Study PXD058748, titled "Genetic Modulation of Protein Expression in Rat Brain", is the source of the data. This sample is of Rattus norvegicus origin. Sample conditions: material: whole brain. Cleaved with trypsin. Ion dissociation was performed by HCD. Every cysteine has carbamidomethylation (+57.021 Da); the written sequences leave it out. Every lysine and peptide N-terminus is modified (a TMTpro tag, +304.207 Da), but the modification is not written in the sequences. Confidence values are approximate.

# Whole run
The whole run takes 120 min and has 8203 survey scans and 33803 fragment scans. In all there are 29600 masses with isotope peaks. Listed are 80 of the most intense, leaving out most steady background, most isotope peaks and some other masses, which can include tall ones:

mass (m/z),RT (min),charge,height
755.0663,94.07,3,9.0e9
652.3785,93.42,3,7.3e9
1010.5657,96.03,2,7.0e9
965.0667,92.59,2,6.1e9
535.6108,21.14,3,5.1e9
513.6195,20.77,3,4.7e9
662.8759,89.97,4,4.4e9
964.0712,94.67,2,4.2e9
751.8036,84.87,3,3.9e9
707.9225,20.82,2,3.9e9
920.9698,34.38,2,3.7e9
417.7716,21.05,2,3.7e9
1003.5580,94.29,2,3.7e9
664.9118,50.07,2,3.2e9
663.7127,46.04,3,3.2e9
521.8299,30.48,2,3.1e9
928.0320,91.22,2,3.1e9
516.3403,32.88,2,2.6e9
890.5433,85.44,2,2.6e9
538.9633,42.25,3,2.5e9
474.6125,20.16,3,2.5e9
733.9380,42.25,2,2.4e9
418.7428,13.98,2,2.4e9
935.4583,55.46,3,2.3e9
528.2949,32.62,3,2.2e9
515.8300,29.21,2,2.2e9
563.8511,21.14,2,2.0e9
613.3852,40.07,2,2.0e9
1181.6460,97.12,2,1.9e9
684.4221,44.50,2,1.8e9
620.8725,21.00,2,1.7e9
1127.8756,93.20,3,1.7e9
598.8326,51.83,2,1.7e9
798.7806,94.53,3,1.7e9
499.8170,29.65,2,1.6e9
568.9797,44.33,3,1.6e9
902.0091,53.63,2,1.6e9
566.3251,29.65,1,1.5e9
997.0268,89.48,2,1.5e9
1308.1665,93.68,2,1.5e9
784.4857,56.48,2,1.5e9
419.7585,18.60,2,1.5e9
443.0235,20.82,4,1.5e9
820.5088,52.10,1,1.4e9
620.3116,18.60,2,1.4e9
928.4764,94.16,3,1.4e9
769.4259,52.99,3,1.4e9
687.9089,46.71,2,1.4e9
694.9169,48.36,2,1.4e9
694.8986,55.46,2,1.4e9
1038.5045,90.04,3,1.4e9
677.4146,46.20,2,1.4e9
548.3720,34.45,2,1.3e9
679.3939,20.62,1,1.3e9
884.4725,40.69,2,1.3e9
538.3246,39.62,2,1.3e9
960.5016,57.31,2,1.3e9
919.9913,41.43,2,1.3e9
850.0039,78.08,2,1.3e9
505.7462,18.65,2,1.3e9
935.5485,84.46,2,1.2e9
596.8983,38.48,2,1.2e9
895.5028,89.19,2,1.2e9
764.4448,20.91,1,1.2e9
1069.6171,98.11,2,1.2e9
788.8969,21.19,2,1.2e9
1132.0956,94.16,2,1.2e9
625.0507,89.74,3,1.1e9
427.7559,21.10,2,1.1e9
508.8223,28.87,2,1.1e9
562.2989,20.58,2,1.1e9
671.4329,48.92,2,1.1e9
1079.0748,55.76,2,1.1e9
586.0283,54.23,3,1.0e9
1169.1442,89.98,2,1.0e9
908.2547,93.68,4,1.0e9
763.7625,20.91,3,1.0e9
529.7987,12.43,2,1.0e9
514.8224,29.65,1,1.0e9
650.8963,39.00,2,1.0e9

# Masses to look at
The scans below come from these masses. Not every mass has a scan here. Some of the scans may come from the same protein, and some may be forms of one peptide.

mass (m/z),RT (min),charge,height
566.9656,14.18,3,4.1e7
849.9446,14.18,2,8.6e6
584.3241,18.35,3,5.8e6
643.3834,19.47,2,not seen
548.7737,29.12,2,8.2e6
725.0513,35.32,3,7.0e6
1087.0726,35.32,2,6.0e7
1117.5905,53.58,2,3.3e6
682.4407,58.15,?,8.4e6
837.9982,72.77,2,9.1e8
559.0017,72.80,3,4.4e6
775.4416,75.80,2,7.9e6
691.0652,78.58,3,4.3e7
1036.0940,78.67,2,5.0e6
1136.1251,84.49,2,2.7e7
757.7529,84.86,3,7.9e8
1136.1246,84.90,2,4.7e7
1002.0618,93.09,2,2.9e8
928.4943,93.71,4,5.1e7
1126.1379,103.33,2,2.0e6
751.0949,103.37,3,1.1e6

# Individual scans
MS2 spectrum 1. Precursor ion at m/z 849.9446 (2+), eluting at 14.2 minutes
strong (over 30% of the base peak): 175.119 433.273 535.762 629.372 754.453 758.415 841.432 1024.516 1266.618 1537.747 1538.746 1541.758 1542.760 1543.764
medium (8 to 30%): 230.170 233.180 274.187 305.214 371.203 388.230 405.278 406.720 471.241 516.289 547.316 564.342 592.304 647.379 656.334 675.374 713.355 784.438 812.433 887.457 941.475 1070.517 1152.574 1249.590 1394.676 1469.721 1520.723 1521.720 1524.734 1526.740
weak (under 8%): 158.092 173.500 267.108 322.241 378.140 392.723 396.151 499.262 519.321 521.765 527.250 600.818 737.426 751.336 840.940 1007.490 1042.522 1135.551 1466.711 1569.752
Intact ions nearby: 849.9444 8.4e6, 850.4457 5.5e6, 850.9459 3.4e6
Annotated peaks:
175.119 y1
274.187 y2
388.230 y3
516.289 y4
629.372 y5
758.415 y6
887.457 y7
1024.516 y8
1152.574 y9
1266.618 y10
433.273 b1
547.316 b2
675.374 b3
812.433 b4
941.475 b5
471.241 b5²⁺
1070.517 b6
535.762 b6²⁺
592.304 b7²⁺
656.334 b8²⁺
713.355 b9²⁺
158.092 y1-NH3
371.203 y3-NH3
499.262 y4-NH3
1007.490 y8-NH3
1135.551 y9-NH3
1249.590 y10-NH3
527.250 b6-NH3²⁺
405.278 a1
519.321 a2
647.379 a3
784.438 a4
1042.522 a6
840.940 prec-H2O²⁺
841.432 prec-NH3²⁺
267.108 internal HE
378.140 internal HEE-H2O
396.151 internal HEE
305.214 whole tag
Hits:
1. QNQHEELQNVR (firm, 99%)
Protein: Atlastin GTPase 2 (Atl2, A0ABK0L7Q4)

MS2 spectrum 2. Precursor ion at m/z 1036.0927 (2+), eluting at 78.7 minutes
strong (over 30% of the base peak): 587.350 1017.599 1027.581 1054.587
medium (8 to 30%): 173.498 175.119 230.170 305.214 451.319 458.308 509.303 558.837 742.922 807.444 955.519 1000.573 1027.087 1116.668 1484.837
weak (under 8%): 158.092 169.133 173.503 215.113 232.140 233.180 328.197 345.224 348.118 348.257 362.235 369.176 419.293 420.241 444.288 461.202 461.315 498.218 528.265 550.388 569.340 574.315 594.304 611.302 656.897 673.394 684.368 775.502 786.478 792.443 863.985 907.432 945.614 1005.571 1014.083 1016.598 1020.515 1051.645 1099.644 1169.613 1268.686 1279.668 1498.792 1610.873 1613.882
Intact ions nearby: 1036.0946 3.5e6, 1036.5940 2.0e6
Annotated peaks:
175.119 y1
232.140 y2
345.224 y3
458.308 y4
587.350 y5
955.519 y9
1054.587 y10
1169.613 y11
1268.686 y12
1610.873 y16
461.315 b1
1017.599 b7
1116.668 b8
558.837 b8²⁺
656.897 b10²⁺
1484.837 b12
742.922 b12²⁺
1613.882 b13
807.444 b13²⁺
863.985 b14²⁺
158.092 y1-NH3
215.113 y2-NH3
328.197 y3-NH3
569.340 y5-H2O
684.368 y6-H2O
673.394 b4-NH3
786.478 b5-NH3
1000.573 b7-NH3
1099.644 b8-NH3
1027.087 prec-H2O²⁺
1027.581 prec-NH3²⁺
369.176 internal PVGD
498.218 internal PVGDE
611.302 internal PVGDEL
305.214 whole tag
Hits:
1. RTGAIVDVPVGDELLGR (firm, 99%)
Protein: ATP synthase F(1) complex subunit alpha, mitochondrial (Atp5f1a, P15999)

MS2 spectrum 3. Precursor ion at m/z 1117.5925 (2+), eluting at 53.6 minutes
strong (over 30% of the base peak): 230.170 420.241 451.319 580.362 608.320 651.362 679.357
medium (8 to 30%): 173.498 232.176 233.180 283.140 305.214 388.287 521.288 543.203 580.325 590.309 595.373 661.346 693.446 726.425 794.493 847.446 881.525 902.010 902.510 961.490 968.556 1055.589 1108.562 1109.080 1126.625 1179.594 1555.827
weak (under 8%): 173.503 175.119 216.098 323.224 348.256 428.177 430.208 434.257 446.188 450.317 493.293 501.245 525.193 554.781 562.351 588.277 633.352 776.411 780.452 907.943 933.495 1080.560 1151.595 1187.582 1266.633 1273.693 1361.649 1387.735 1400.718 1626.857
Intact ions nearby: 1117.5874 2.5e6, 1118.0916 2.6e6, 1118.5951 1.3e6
Annotated peaks:
451.319 y1
580.362 y2
693.446 y3
794.493 y4
881.525 y5
968.556 y6
1055.589 y7
1126.625 y8
1273.693 y9
1387.735 y10
1555.827 y12
1626.857 y13
420.241 b1
521.288 b2
608.320 b3
679.357 b4
776.411 b5
847.446 b6
961.490 b7
1108.562 b8
1179.594 b9
1266.633 b10
562.351 y2-H2O
590.309 b3-H2O
661.346 b4-H2O
493.293 a2
580.325 a3
651.362 a4
933.495 a7
1080.560 a8
1151.595 a9
1109.080 prec-NH3²⁺
283.140 internal PAN
430.208 internal PANF
501.245 internal PANFA
588.277 internal PANFAS
305.214 whole tag
Hits:
1. DTSAPANFASSSTLEK (firm, 99%)
Protein: PRKC apoptosis WT1 regulator protein (Pawr, Q62627)

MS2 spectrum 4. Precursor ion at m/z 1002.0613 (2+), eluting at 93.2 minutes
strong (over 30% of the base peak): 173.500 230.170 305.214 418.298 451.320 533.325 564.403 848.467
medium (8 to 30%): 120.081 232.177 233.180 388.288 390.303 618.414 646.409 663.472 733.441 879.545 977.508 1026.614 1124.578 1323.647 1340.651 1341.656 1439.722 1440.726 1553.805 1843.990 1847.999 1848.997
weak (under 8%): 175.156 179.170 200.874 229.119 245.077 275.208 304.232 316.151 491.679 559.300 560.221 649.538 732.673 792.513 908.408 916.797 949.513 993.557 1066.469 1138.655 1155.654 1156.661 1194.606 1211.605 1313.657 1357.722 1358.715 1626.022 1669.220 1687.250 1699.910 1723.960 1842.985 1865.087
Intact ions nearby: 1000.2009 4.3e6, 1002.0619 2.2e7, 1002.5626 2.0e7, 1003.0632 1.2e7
Annotated peaks:
451.320 y1
564.403 y2
663.472 y3
792.513 y4
879.545 y5
1026.614 y6
1155.654 y7
1357.722 y9
418.298 b1
533.325 b2
646.409 b3
733.441 b4
848.467 b5
977.508 b6
1124.578 b7
1211.605 b8
1340.651 b9
1439.722 b10
390.303 a1
618.414 a3
949.513 a6
993.557 prec-NH3²⁺
229.119 internal DI
245.077 internal DE
316.151 internal DIS
120.081 imm. F
305.214 whole tag
1156.661 y7 13C
1358.715 y9 13C
Hits:
1. LDISDEFSEVIK (firm, 99%)
Protein: EH domain-containing protein 1 (Ehd1, Q641Z6) (or a close relative)

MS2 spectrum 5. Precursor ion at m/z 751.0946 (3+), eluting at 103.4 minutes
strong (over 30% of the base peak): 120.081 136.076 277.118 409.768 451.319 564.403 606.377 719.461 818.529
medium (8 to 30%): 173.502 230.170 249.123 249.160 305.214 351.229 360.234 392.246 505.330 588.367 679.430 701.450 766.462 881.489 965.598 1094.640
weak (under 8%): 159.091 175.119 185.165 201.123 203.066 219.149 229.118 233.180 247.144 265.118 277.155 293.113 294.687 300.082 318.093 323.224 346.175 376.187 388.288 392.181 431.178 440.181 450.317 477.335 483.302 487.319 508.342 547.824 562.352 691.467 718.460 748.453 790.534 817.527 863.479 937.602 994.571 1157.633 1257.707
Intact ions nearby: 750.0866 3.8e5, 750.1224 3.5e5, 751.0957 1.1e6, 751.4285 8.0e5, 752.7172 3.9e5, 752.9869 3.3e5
Annotated peaks:
451.319 y1
564.403 y2
679.430 y3
766.462 y4
881.489 y5
994.571 y6
1157.633 y7
392.246 b1
505.330 b2
606.377 b3
719.461 b4
818.529 b5
965.598 b6
1094.640 b7
1257.707 b8
748.453 y4-H2O
863.479 y5-H2O
487.319 b2-H2O
588.367 b3-H2O
701.450 b4-H2O
477.335 a2
691.467 a4
790.534 a5
937.602 a6
201.123 internal LD-CO
203.066 internal DS
219.149 internal VF-CO
229.118 internal LD
247.144 internal VF
249.123 internal FE-CO
249.160 internal YL-CO
265.118 internal EY-CO
277.118 internal FE
277.155 internal YL
293.113 internal EY
300.082 internal DSD-H2O
318.093 internal DSD
376.187 internal VFE
392.181 internal YLD
431.178 internal LDSD
440.181 internal FEY
120.081 imm. F
136.076 imm. Y
305.214 whole tag
Hits:
1. SLTLVFEYLDSDLK (firm, 99%)
Protein: Cyclin-dependent kinase 18 (Cdk18, O35832)

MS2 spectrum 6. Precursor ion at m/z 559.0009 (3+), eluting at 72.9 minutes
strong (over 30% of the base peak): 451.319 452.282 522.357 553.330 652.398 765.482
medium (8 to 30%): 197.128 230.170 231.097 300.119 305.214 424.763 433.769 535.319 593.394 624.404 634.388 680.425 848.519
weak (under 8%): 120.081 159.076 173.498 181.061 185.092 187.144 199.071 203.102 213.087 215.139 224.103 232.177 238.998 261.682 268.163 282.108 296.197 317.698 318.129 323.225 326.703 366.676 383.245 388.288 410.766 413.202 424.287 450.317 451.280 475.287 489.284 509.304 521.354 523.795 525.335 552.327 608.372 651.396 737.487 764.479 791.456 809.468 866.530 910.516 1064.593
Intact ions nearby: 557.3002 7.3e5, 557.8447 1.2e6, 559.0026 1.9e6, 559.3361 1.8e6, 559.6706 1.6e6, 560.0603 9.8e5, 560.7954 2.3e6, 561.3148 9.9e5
Annotated peaks:
451.319 y1
522.357 y2
261.682 y2²⁺
593.394 y3
680.425 y4
809.468 y5
910.516 y6
452.282 b1
553.330 b2
652.398 b3
765.482 b4
866.530 b5
791.456 y5-H2O
535.319 b2-H2O
634.388 b3-H2O
848.519 b5-H2O
1064.593 b7-H2O
424.287 a1
525.335 a2
624.404 a3
737.487 a4
159.076 internal SA
187.144 internal LT-CO
197.128 internal LT-H2O
203.102 internal TE-CO
213.087 internal TE-H2O
215.139 internal LT
231.097 internal TE
300.119 internal TES-H2O
318.129 internal TES
120.081 imm. F
305.214 whole tag
Hits:
1. FTVLTESAAK (firm, 99%)
Protein: Neurofilament light polypeptide (Nefl, P19527)

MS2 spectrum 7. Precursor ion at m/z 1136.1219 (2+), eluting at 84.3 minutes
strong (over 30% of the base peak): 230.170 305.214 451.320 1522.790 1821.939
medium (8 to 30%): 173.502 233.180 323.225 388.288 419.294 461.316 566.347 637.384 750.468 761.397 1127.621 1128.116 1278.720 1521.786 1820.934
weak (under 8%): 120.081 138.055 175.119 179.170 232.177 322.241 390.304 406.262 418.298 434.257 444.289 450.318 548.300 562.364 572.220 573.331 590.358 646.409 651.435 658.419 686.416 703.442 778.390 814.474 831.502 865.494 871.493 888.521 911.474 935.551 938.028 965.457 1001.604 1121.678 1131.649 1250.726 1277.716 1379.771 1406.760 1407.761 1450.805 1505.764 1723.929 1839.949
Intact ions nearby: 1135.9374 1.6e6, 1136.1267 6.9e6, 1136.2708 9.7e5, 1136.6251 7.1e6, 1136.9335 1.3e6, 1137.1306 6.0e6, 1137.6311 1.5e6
Annotated peaks:
451.320 y1
566.347 y2
637.384 y3
750.468 y4
865.494 y5
461.316 b1
590.358 b2
703.442 b3
831.502 b4
888.521 b5
1001.604 b6
1277.716 b8
1406.760 b9
1521.786 b10
761.397 b10²⁺
1820.934 b13
573.331 b2-NH3
686.416 b3-NH3
814.474 b4-NH3
871.493 b5-NH3
1131.649 b7-NH3
562.364 a2
1127.621 prec-NH3²⁺
120.081 imm. F
305.214 whole tag
1128.116 prec-NH3²⁺ 13C
1278.720 b8 13C
1407.761 b9 13C
Hits:
1. REIQGLFEEDIADK (firm, 99%)
Protein: Microtubule-associated protein 2 (Map2, P15146)

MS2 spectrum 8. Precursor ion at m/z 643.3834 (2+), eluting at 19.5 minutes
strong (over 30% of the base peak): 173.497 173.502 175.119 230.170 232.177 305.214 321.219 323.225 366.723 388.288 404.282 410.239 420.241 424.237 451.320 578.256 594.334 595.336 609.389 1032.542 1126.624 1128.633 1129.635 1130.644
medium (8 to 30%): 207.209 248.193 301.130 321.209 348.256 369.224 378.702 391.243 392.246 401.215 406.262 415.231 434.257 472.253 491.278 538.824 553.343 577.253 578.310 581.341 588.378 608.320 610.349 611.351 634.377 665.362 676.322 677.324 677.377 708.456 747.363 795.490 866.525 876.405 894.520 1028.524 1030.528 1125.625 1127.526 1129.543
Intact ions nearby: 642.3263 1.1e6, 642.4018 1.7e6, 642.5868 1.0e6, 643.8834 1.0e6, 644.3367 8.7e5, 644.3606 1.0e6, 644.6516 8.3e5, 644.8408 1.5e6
Annotated peaks:
451.320 y1
609.389 y3
708.456 y4
795.490 y5
866.525 y6
420.241 b1
491.278 b2
578.310 b3
677.377 b4
392.246 a1
634.377 prec-H2O²⁺
305.214 whole tag
Hits:
1. DASVGTK (firm, 98%)
Protein: Inter-alpha-trypsin inhibitor heavy chain H3 (Itih3, Q63416)

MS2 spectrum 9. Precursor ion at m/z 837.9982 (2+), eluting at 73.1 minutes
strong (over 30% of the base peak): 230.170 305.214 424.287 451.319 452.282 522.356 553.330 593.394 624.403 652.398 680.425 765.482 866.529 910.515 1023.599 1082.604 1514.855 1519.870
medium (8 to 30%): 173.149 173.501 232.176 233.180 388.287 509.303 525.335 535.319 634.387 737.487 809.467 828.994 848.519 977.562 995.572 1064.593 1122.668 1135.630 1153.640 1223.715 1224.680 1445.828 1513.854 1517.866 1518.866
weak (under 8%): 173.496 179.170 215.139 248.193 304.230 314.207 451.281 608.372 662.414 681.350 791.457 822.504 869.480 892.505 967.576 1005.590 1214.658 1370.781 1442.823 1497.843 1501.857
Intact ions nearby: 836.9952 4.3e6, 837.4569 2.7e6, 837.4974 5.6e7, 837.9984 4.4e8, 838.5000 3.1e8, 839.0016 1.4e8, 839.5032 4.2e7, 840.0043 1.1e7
The same neutral mass as scan 6, in a different charge state and at about the same time. The peaks in common include scan 6's b4, b5, y1, y2, y3, y4, y5 and y6.
Annotated peaks:
451.319 y1
522.356 y2
593.394 y3
680.425 y4
809.467 y5
910.515 y6
1023.599 y7
1122.668 y8
1223.715 y9
452.282 b1
553.330 b2
652.398 b3
765.482 b4
866.529 b5
995.572 b6
1082.604 b7
1153.640 b8
1224.680 b9
662.414 y4-H2O
791.457 y5-H2O
892.505 y6-H2O
1005.590 y7-H2O
535.319 b2-H2O
634.387 b3-H2O
848.519 b5-H2O
977.562 b6-H2O
1064.593 b7-H2O
1135.630 b8-H2O
424.287 a1
525.335 a2
624.403 a3
737.487 a4
967.576 a6
828.994 prec-H2O²⁺
215.139 internal LT
314.207 internal TVL
305.214 whole tag
Hits:
1. FTVLTESAAK (firm, 99%)
Protein: Neurofilament light polypeptide (Nefl, P19527)

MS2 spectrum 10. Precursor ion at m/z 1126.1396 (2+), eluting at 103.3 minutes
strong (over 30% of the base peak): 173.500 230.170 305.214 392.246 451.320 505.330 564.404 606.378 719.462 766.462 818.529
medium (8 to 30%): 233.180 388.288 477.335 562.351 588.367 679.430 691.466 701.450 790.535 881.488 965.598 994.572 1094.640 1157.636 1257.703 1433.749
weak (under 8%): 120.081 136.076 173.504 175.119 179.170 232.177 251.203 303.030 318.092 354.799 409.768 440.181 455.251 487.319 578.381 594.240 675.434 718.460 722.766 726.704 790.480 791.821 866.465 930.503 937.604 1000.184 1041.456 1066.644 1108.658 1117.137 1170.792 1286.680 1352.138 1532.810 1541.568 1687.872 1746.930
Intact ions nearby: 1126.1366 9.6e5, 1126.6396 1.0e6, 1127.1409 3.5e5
Same neutral mass as scan 5, at another charge and at about the same time. Shared peaks include that scan's b8, y1, y2, y3, y4, y5, y6 and y7.
Annotated peaks:
451.320 y1
564.404 y2
679.430 y3
766.462 y4
881.488 y5
994.572 y6
1157.636 y7
1286.680 y8
1433.749 y9
1532.810 y10
392.246 b1
505.330 b2
606.378 b3
719.462 b4
818.529 b5
965.598 b6
1094.640 b7
1257.703 b8
1687.872 b12
487.319 b2-H2O
588.367 b3-H2O
701.450 b4-H2O
477.335 a2
578.381 a3
691.466 a4
790.535 a5
937.604 a6
1066.644 a7
1117.137 prec-H2O²⁺
318.092 internal DSD
440.181 internal FEY
120.081 imm. F
136.076 imm. Y
305.214 whole tag
Hits:
1. SLTLVFEYLDSDLK (firm, 99%)
Protein: Cyclin-dependent kinase 18 (Cdk18, O35832)

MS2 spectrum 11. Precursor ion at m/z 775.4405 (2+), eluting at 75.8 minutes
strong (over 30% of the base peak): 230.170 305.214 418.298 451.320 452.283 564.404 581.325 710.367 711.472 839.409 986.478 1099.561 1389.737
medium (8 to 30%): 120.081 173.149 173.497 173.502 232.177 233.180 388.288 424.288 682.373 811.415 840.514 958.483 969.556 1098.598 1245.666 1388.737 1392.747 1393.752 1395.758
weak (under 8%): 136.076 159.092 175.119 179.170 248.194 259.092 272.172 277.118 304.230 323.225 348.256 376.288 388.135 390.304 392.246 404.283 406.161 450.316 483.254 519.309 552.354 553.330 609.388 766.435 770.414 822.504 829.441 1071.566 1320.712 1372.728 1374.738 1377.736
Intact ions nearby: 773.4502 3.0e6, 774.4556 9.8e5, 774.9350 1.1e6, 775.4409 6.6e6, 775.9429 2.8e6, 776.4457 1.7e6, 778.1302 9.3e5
Annotated peaks:
451.320 y1
564.404 y2
711.472 y3
840.514 y4
969.556 y5
1098.598 y6
452.283 b1
581.325 b2
710.367 b3
839.409 b4
986.478 b5
1099.561 b6
822.504 y4-H2O
424.288 a1
553.330 a2
682.373 a3
811.415 a4
958.483 a5
1071.566 a6
766.435 prec-H2O²⁺
259.092 internal EE
277.118 internal EF
388.135 internal EEE
406.161 internal EEF
120.081 imm. F
305.214 whole tag
Hits:
1. FEEEFIK (good, 90%)
Protein: Sorting nexin 9 (Snx9, A0A8I6A3C7)

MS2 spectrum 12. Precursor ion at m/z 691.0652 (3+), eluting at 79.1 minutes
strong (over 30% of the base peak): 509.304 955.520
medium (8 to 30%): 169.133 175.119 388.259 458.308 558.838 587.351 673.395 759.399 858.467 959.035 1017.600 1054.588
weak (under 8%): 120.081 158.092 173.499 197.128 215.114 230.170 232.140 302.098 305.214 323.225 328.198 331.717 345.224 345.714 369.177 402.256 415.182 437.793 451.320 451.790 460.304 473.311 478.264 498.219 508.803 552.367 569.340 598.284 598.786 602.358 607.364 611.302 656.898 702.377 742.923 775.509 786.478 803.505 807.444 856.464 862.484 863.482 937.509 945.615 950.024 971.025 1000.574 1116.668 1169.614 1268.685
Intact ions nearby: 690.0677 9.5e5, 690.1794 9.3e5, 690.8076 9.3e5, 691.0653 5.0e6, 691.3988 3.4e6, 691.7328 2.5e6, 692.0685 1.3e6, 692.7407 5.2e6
The same neutral mass as scan 2, at another charge and at about the same time. Recurring here: that scan's y2, y3, y4, y5, y9, y10, y11 and y12.
Annotated peaks:
175.119 y1
232.140 y2
345.224 y3
458.308 y4
587.351 y5
702.377 y6
759.399 y7
858.467 y8
955.520 y9
478.264 y9²⁺
1054.588 y10
1169.614 y11
1268.685 y12
345.714 b4²⁺
803.505 b5
402.256 b5²⁺
451.790 b6²⁺
1017.600 b7
509.304 b7²⁺
1116.668 b8
558.838 b8²⁺
607.364 b9²⁺
656.898 b10²⁺
742.923 b12²⁺
807.444 b13²⁺
158.092 y1-NH3
215.114 y2-NH3
328.198 y3-NH3
569.340 y5-H2O
937.509 y9-H2O
602.358 b3-NH3
673.395 b4-NH3
786.478 b5-NH3
1000.574 b7-NH3
775.509 a5
169.133 internal VP-CO
197.128 internal VP
302.098 internal GDE
369.177 internal PVGD
415.182 internal GDEL
498.219 internal PVGDE
611.302 internal PVGDEL
305.214 whole tag
Hits:
1. RTGAIVDVPVGDELLGR (firm, 99%)
Protein: ATP synthase F(1) complex subunit alpha, mitochondrial (Atp5f1a, P15999)

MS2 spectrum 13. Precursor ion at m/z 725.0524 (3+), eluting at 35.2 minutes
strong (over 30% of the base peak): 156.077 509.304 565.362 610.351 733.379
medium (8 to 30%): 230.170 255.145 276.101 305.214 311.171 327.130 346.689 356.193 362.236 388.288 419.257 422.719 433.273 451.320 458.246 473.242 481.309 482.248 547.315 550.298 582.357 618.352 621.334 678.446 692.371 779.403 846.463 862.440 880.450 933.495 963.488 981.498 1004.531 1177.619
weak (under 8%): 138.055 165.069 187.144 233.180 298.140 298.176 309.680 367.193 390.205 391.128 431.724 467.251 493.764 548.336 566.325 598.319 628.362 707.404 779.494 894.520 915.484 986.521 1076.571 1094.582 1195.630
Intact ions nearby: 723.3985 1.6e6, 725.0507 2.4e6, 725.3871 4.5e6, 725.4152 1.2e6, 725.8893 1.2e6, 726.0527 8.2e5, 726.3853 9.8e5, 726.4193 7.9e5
Annotated peaks:
451.320 y1
565.362 y2
678.446 y3
779.494 y4
894.520 y5
433.273 b1
547.315 b2
618.352 b3
733.379 b4
846.463 b5
933.495 b6
1004.531 b7
548.336 y2-NH3
915.484 b6-H2O
986.521 b7-H2O
391.128 internal M[Oxidation]QD
305.214 whole tag
Hits:
1. QNADISAM[Oxidation]QDTINK (firm, 99%)
Protein: Neurofilament light polypeptide (Nefl, P19527)

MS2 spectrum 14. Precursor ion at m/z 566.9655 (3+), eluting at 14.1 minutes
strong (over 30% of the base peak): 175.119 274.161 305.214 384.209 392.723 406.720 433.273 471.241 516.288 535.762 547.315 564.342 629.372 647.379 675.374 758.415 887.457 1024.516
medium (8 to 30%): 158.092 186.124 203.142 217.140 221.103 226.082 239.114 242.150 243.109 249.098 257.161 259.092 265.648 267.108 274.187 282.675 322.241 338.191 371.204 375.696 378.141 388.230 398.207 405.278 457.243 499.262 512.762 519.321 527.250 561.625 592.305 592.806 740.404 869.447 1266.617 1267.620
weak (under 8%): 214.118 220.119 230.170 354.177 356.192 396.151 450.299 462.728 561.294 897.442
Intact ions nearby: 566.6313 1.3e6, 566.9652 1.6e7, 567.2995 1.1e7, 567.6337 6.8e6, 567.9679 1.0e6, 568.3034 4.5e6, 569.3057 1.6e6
The same neutral mass as scan 1, at another charge and at about the same time. Recurring here: scan 1's y2, y3, y4, y5, y6, y7, y8 and y10.
Annotated peaks:
175.119 y1
274.187 y2
388.230 y3
516.288 y4
629.372 y5
758.415 y6
887.457 y7
1024.516 y8
512.762 y8²⁺
1266.617 y10
433.273 b1
547.315 b2
675.374 b3
406.720 b4²⁺
471.241 b5²⁺
535.762 b6²⁺
592.305 b7²⁺
158.092 y1-NH3
257.161 y2-NH3
371.204 y3-NH3
499.262 y4-NH3
740.404 y6-H2O
869.447 y7-H2O
398.207 b4-NH3²⁺
462.728 b5-NH3²⁺
527.250 b6-NH3²⁺
405.278 a1
519.321 a2
647.379 a3
561.294 prec-NH3³⁺
186.124 internal NV-CO
214.118 internal NV
239.114 internal HE-CO
242.150 internal LQ
243.109 internal NQ
249.098 internal HE-H2O
259.092 internal EE
267.108 internal HE
356.192 internal LQN
378.141 internal HEE-H2O
396.151 internal HEE
305.214 whole tag
561.625 prec-NH3³⁺ 13C
592.806 b7²⁺ 13C
1267.620 y10 13C
Hits:
1. QNQHEELQNVR (firm, 99%)
Protein: Atlastin GTPase 2 (Atl2, A0ABK0L7Q4)

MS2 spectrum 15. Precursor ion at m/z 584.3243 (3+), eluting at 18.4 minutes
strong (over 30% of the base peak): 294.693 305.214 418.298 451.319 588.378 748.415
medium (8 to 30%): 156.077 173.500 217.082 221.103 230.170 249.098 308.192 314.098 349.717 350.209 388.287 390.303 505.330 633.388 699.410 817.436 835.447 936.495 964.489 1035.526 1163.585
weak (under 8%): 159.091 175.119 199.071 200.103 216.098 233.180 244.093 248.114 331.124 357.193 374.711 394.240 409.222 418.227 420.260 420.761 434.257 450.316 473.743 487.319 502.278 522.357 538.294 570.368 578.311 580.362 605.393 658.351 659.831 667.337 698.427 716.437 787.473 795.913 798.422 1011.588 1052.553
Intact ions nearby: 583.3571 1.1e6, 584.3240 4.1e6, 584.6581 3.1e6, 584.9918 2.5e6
Annotated peaks:
451.319 y1
588.378 y2
294.693 y2²⁺
716.437 y3
787.473 y4
394.240 y4²⁺
502.278 y6²⁺
667.337 y9²⁺
418.298 b1
505.330 b2
633.388 b3
748.415 b4
835.447 b5
964.489 b6
1035.526 b7
1163.585 b8
570.368 y2-H2O
698.427 y3-H2O
699.410 y3-NH3
350.209 y3-NH3²⁺
487.319 b2-H2O
817.436 b5-H2O
390.303 a1
605.393 a3
936.495 a6
199.071 internal SE-H2O
200.103 internal AQ
216.098 internal SQ
217.082 internal SE
244.093 internal QD
331.124 internal SQD
305.214 whole tag
Hits:
1. LSQDSEAQHK (firm, 99%)
Protein: Early endosome antigen 1 (Eea1, A0A8I6AIN6)

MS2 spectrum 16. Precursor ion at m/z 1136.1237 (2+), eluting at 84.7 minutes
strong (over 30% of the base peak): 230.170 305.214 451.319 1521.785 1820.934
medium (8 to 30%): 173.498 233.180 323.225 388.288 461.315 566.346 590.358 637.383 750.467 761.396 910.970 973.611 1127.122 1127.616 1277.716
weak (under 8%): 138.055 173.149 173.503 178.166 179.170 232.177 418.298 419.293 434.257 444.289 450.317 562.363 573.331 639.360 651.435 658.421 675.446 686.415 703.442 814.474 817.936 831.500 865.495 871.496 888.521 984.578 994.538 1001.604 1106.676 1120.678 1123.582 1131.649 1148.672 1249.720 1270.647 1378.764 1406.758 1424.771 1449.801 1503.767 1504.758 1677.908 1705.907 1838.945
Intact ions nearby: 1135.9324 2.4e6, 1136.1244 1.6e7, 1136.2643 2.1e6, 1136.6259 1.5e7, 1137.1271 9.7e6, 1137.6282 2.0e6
Same precursor as scan 7 and at about the same time. Recurring here: scan 7's b10, b10²⁺, b13, y1, y2, y3, y4 and y5.
Annotated peaks:
451.319 y1
566.346 y2
637.383 y3
750.467 y4
865.495 y5
994.538 y6
1123.582 y7
1270.647 y8
461.315 b1
590.358 b2
703.442 b3
831.500 b4
888.521 b5
1001.604 b6
1148.672 b7
1277.716 b8
639.360 b8²⁺
1406.758 b9
1521.785 b10
761.396 b10²⁺
817.936 b11²⁺
1705.907 b12
1820.934 b13
910.970 b13²⁺
573.331 b2-NH3
686.415 b3-NH3
814.474 b4-NH3
871.496 b5-NH3
984.578 b6-NH3
1131.649 b7-NH3
1503.767 b10-H2O
1504.758 b10-NH3
562.363 a2
675.446 a3
973.611 a6
1120.678 a7
1249.720 a8
1378.764 a9
1677.908 a12
1127.122 prec-H2O²⁺
1127.616 prec-NH3²⁺
305.214 whole tag
Hits:
1. REIQGLFEEDIADK (firm, 99%)
Protein: Microtubule-associated protein 2 (Map2, P15146)

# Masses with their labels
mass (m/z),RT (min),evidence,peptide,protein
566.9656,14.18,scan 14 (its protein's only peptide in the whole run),QNQHEELQNVR,Atl2 (rests on one peptide)
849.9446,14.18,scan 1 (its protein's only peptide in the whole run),QNQHEELQNVR,Atl2 (rests on one peptide)
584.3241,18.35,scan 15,LSQDSEAQHK,Eea1
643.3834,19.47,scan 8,DASVGTK,Itih3
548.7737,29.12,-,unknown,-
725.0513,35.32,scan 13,QNADISAM[Oxidation]QDTINK,Nefl
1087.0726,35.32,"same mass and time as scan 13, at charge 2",QNADISAM[Oxidation]QDTINK,Nefl
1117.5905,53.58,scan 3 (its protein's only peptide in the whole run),DTSAPANFASSSTLEK,Pawr (rests on one peptide)
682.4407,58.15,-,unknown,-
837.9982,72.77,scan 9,FTVLTESAAK,Nefl
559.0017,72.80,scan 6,FTVLTESAAK,Nefl
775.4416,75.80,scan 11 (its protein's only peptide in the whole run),FEEEFIK,Snx9 (rests on one peptide)
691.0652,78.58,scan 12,RTGAIVDVPVGDELLGR,Atp5f1a
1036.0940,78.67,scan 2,RTGAIVDVPVGDELLGR,Atp5f1a
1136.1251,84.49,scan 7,REIQGLFEEDIADK,Map2
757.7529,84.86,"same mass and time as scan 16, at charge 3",REIQGLFEEDIADK,Map2
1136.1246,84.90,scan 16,REIQGLFEEDIADK,Map2
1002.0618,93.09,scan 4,LDISDEFSEVIK,Ehd1 (or a close relative)
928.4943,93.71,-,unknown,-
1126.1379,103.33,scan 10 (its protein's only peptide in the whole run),SLTLVFEYLDSDLK,Cdk18 (rests on one peptide)
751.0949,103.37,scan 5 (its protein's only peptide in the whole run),SLTLVFEYLDSDLK,Cdk18 (rests on one peptide)

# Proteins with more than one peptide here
- Scans 6, 9 and 13: 2 peptides of Neurofilament light polypeptide (Nefl, P19527). These scans cover residues 285-294 and 341-354 of its 542 residues.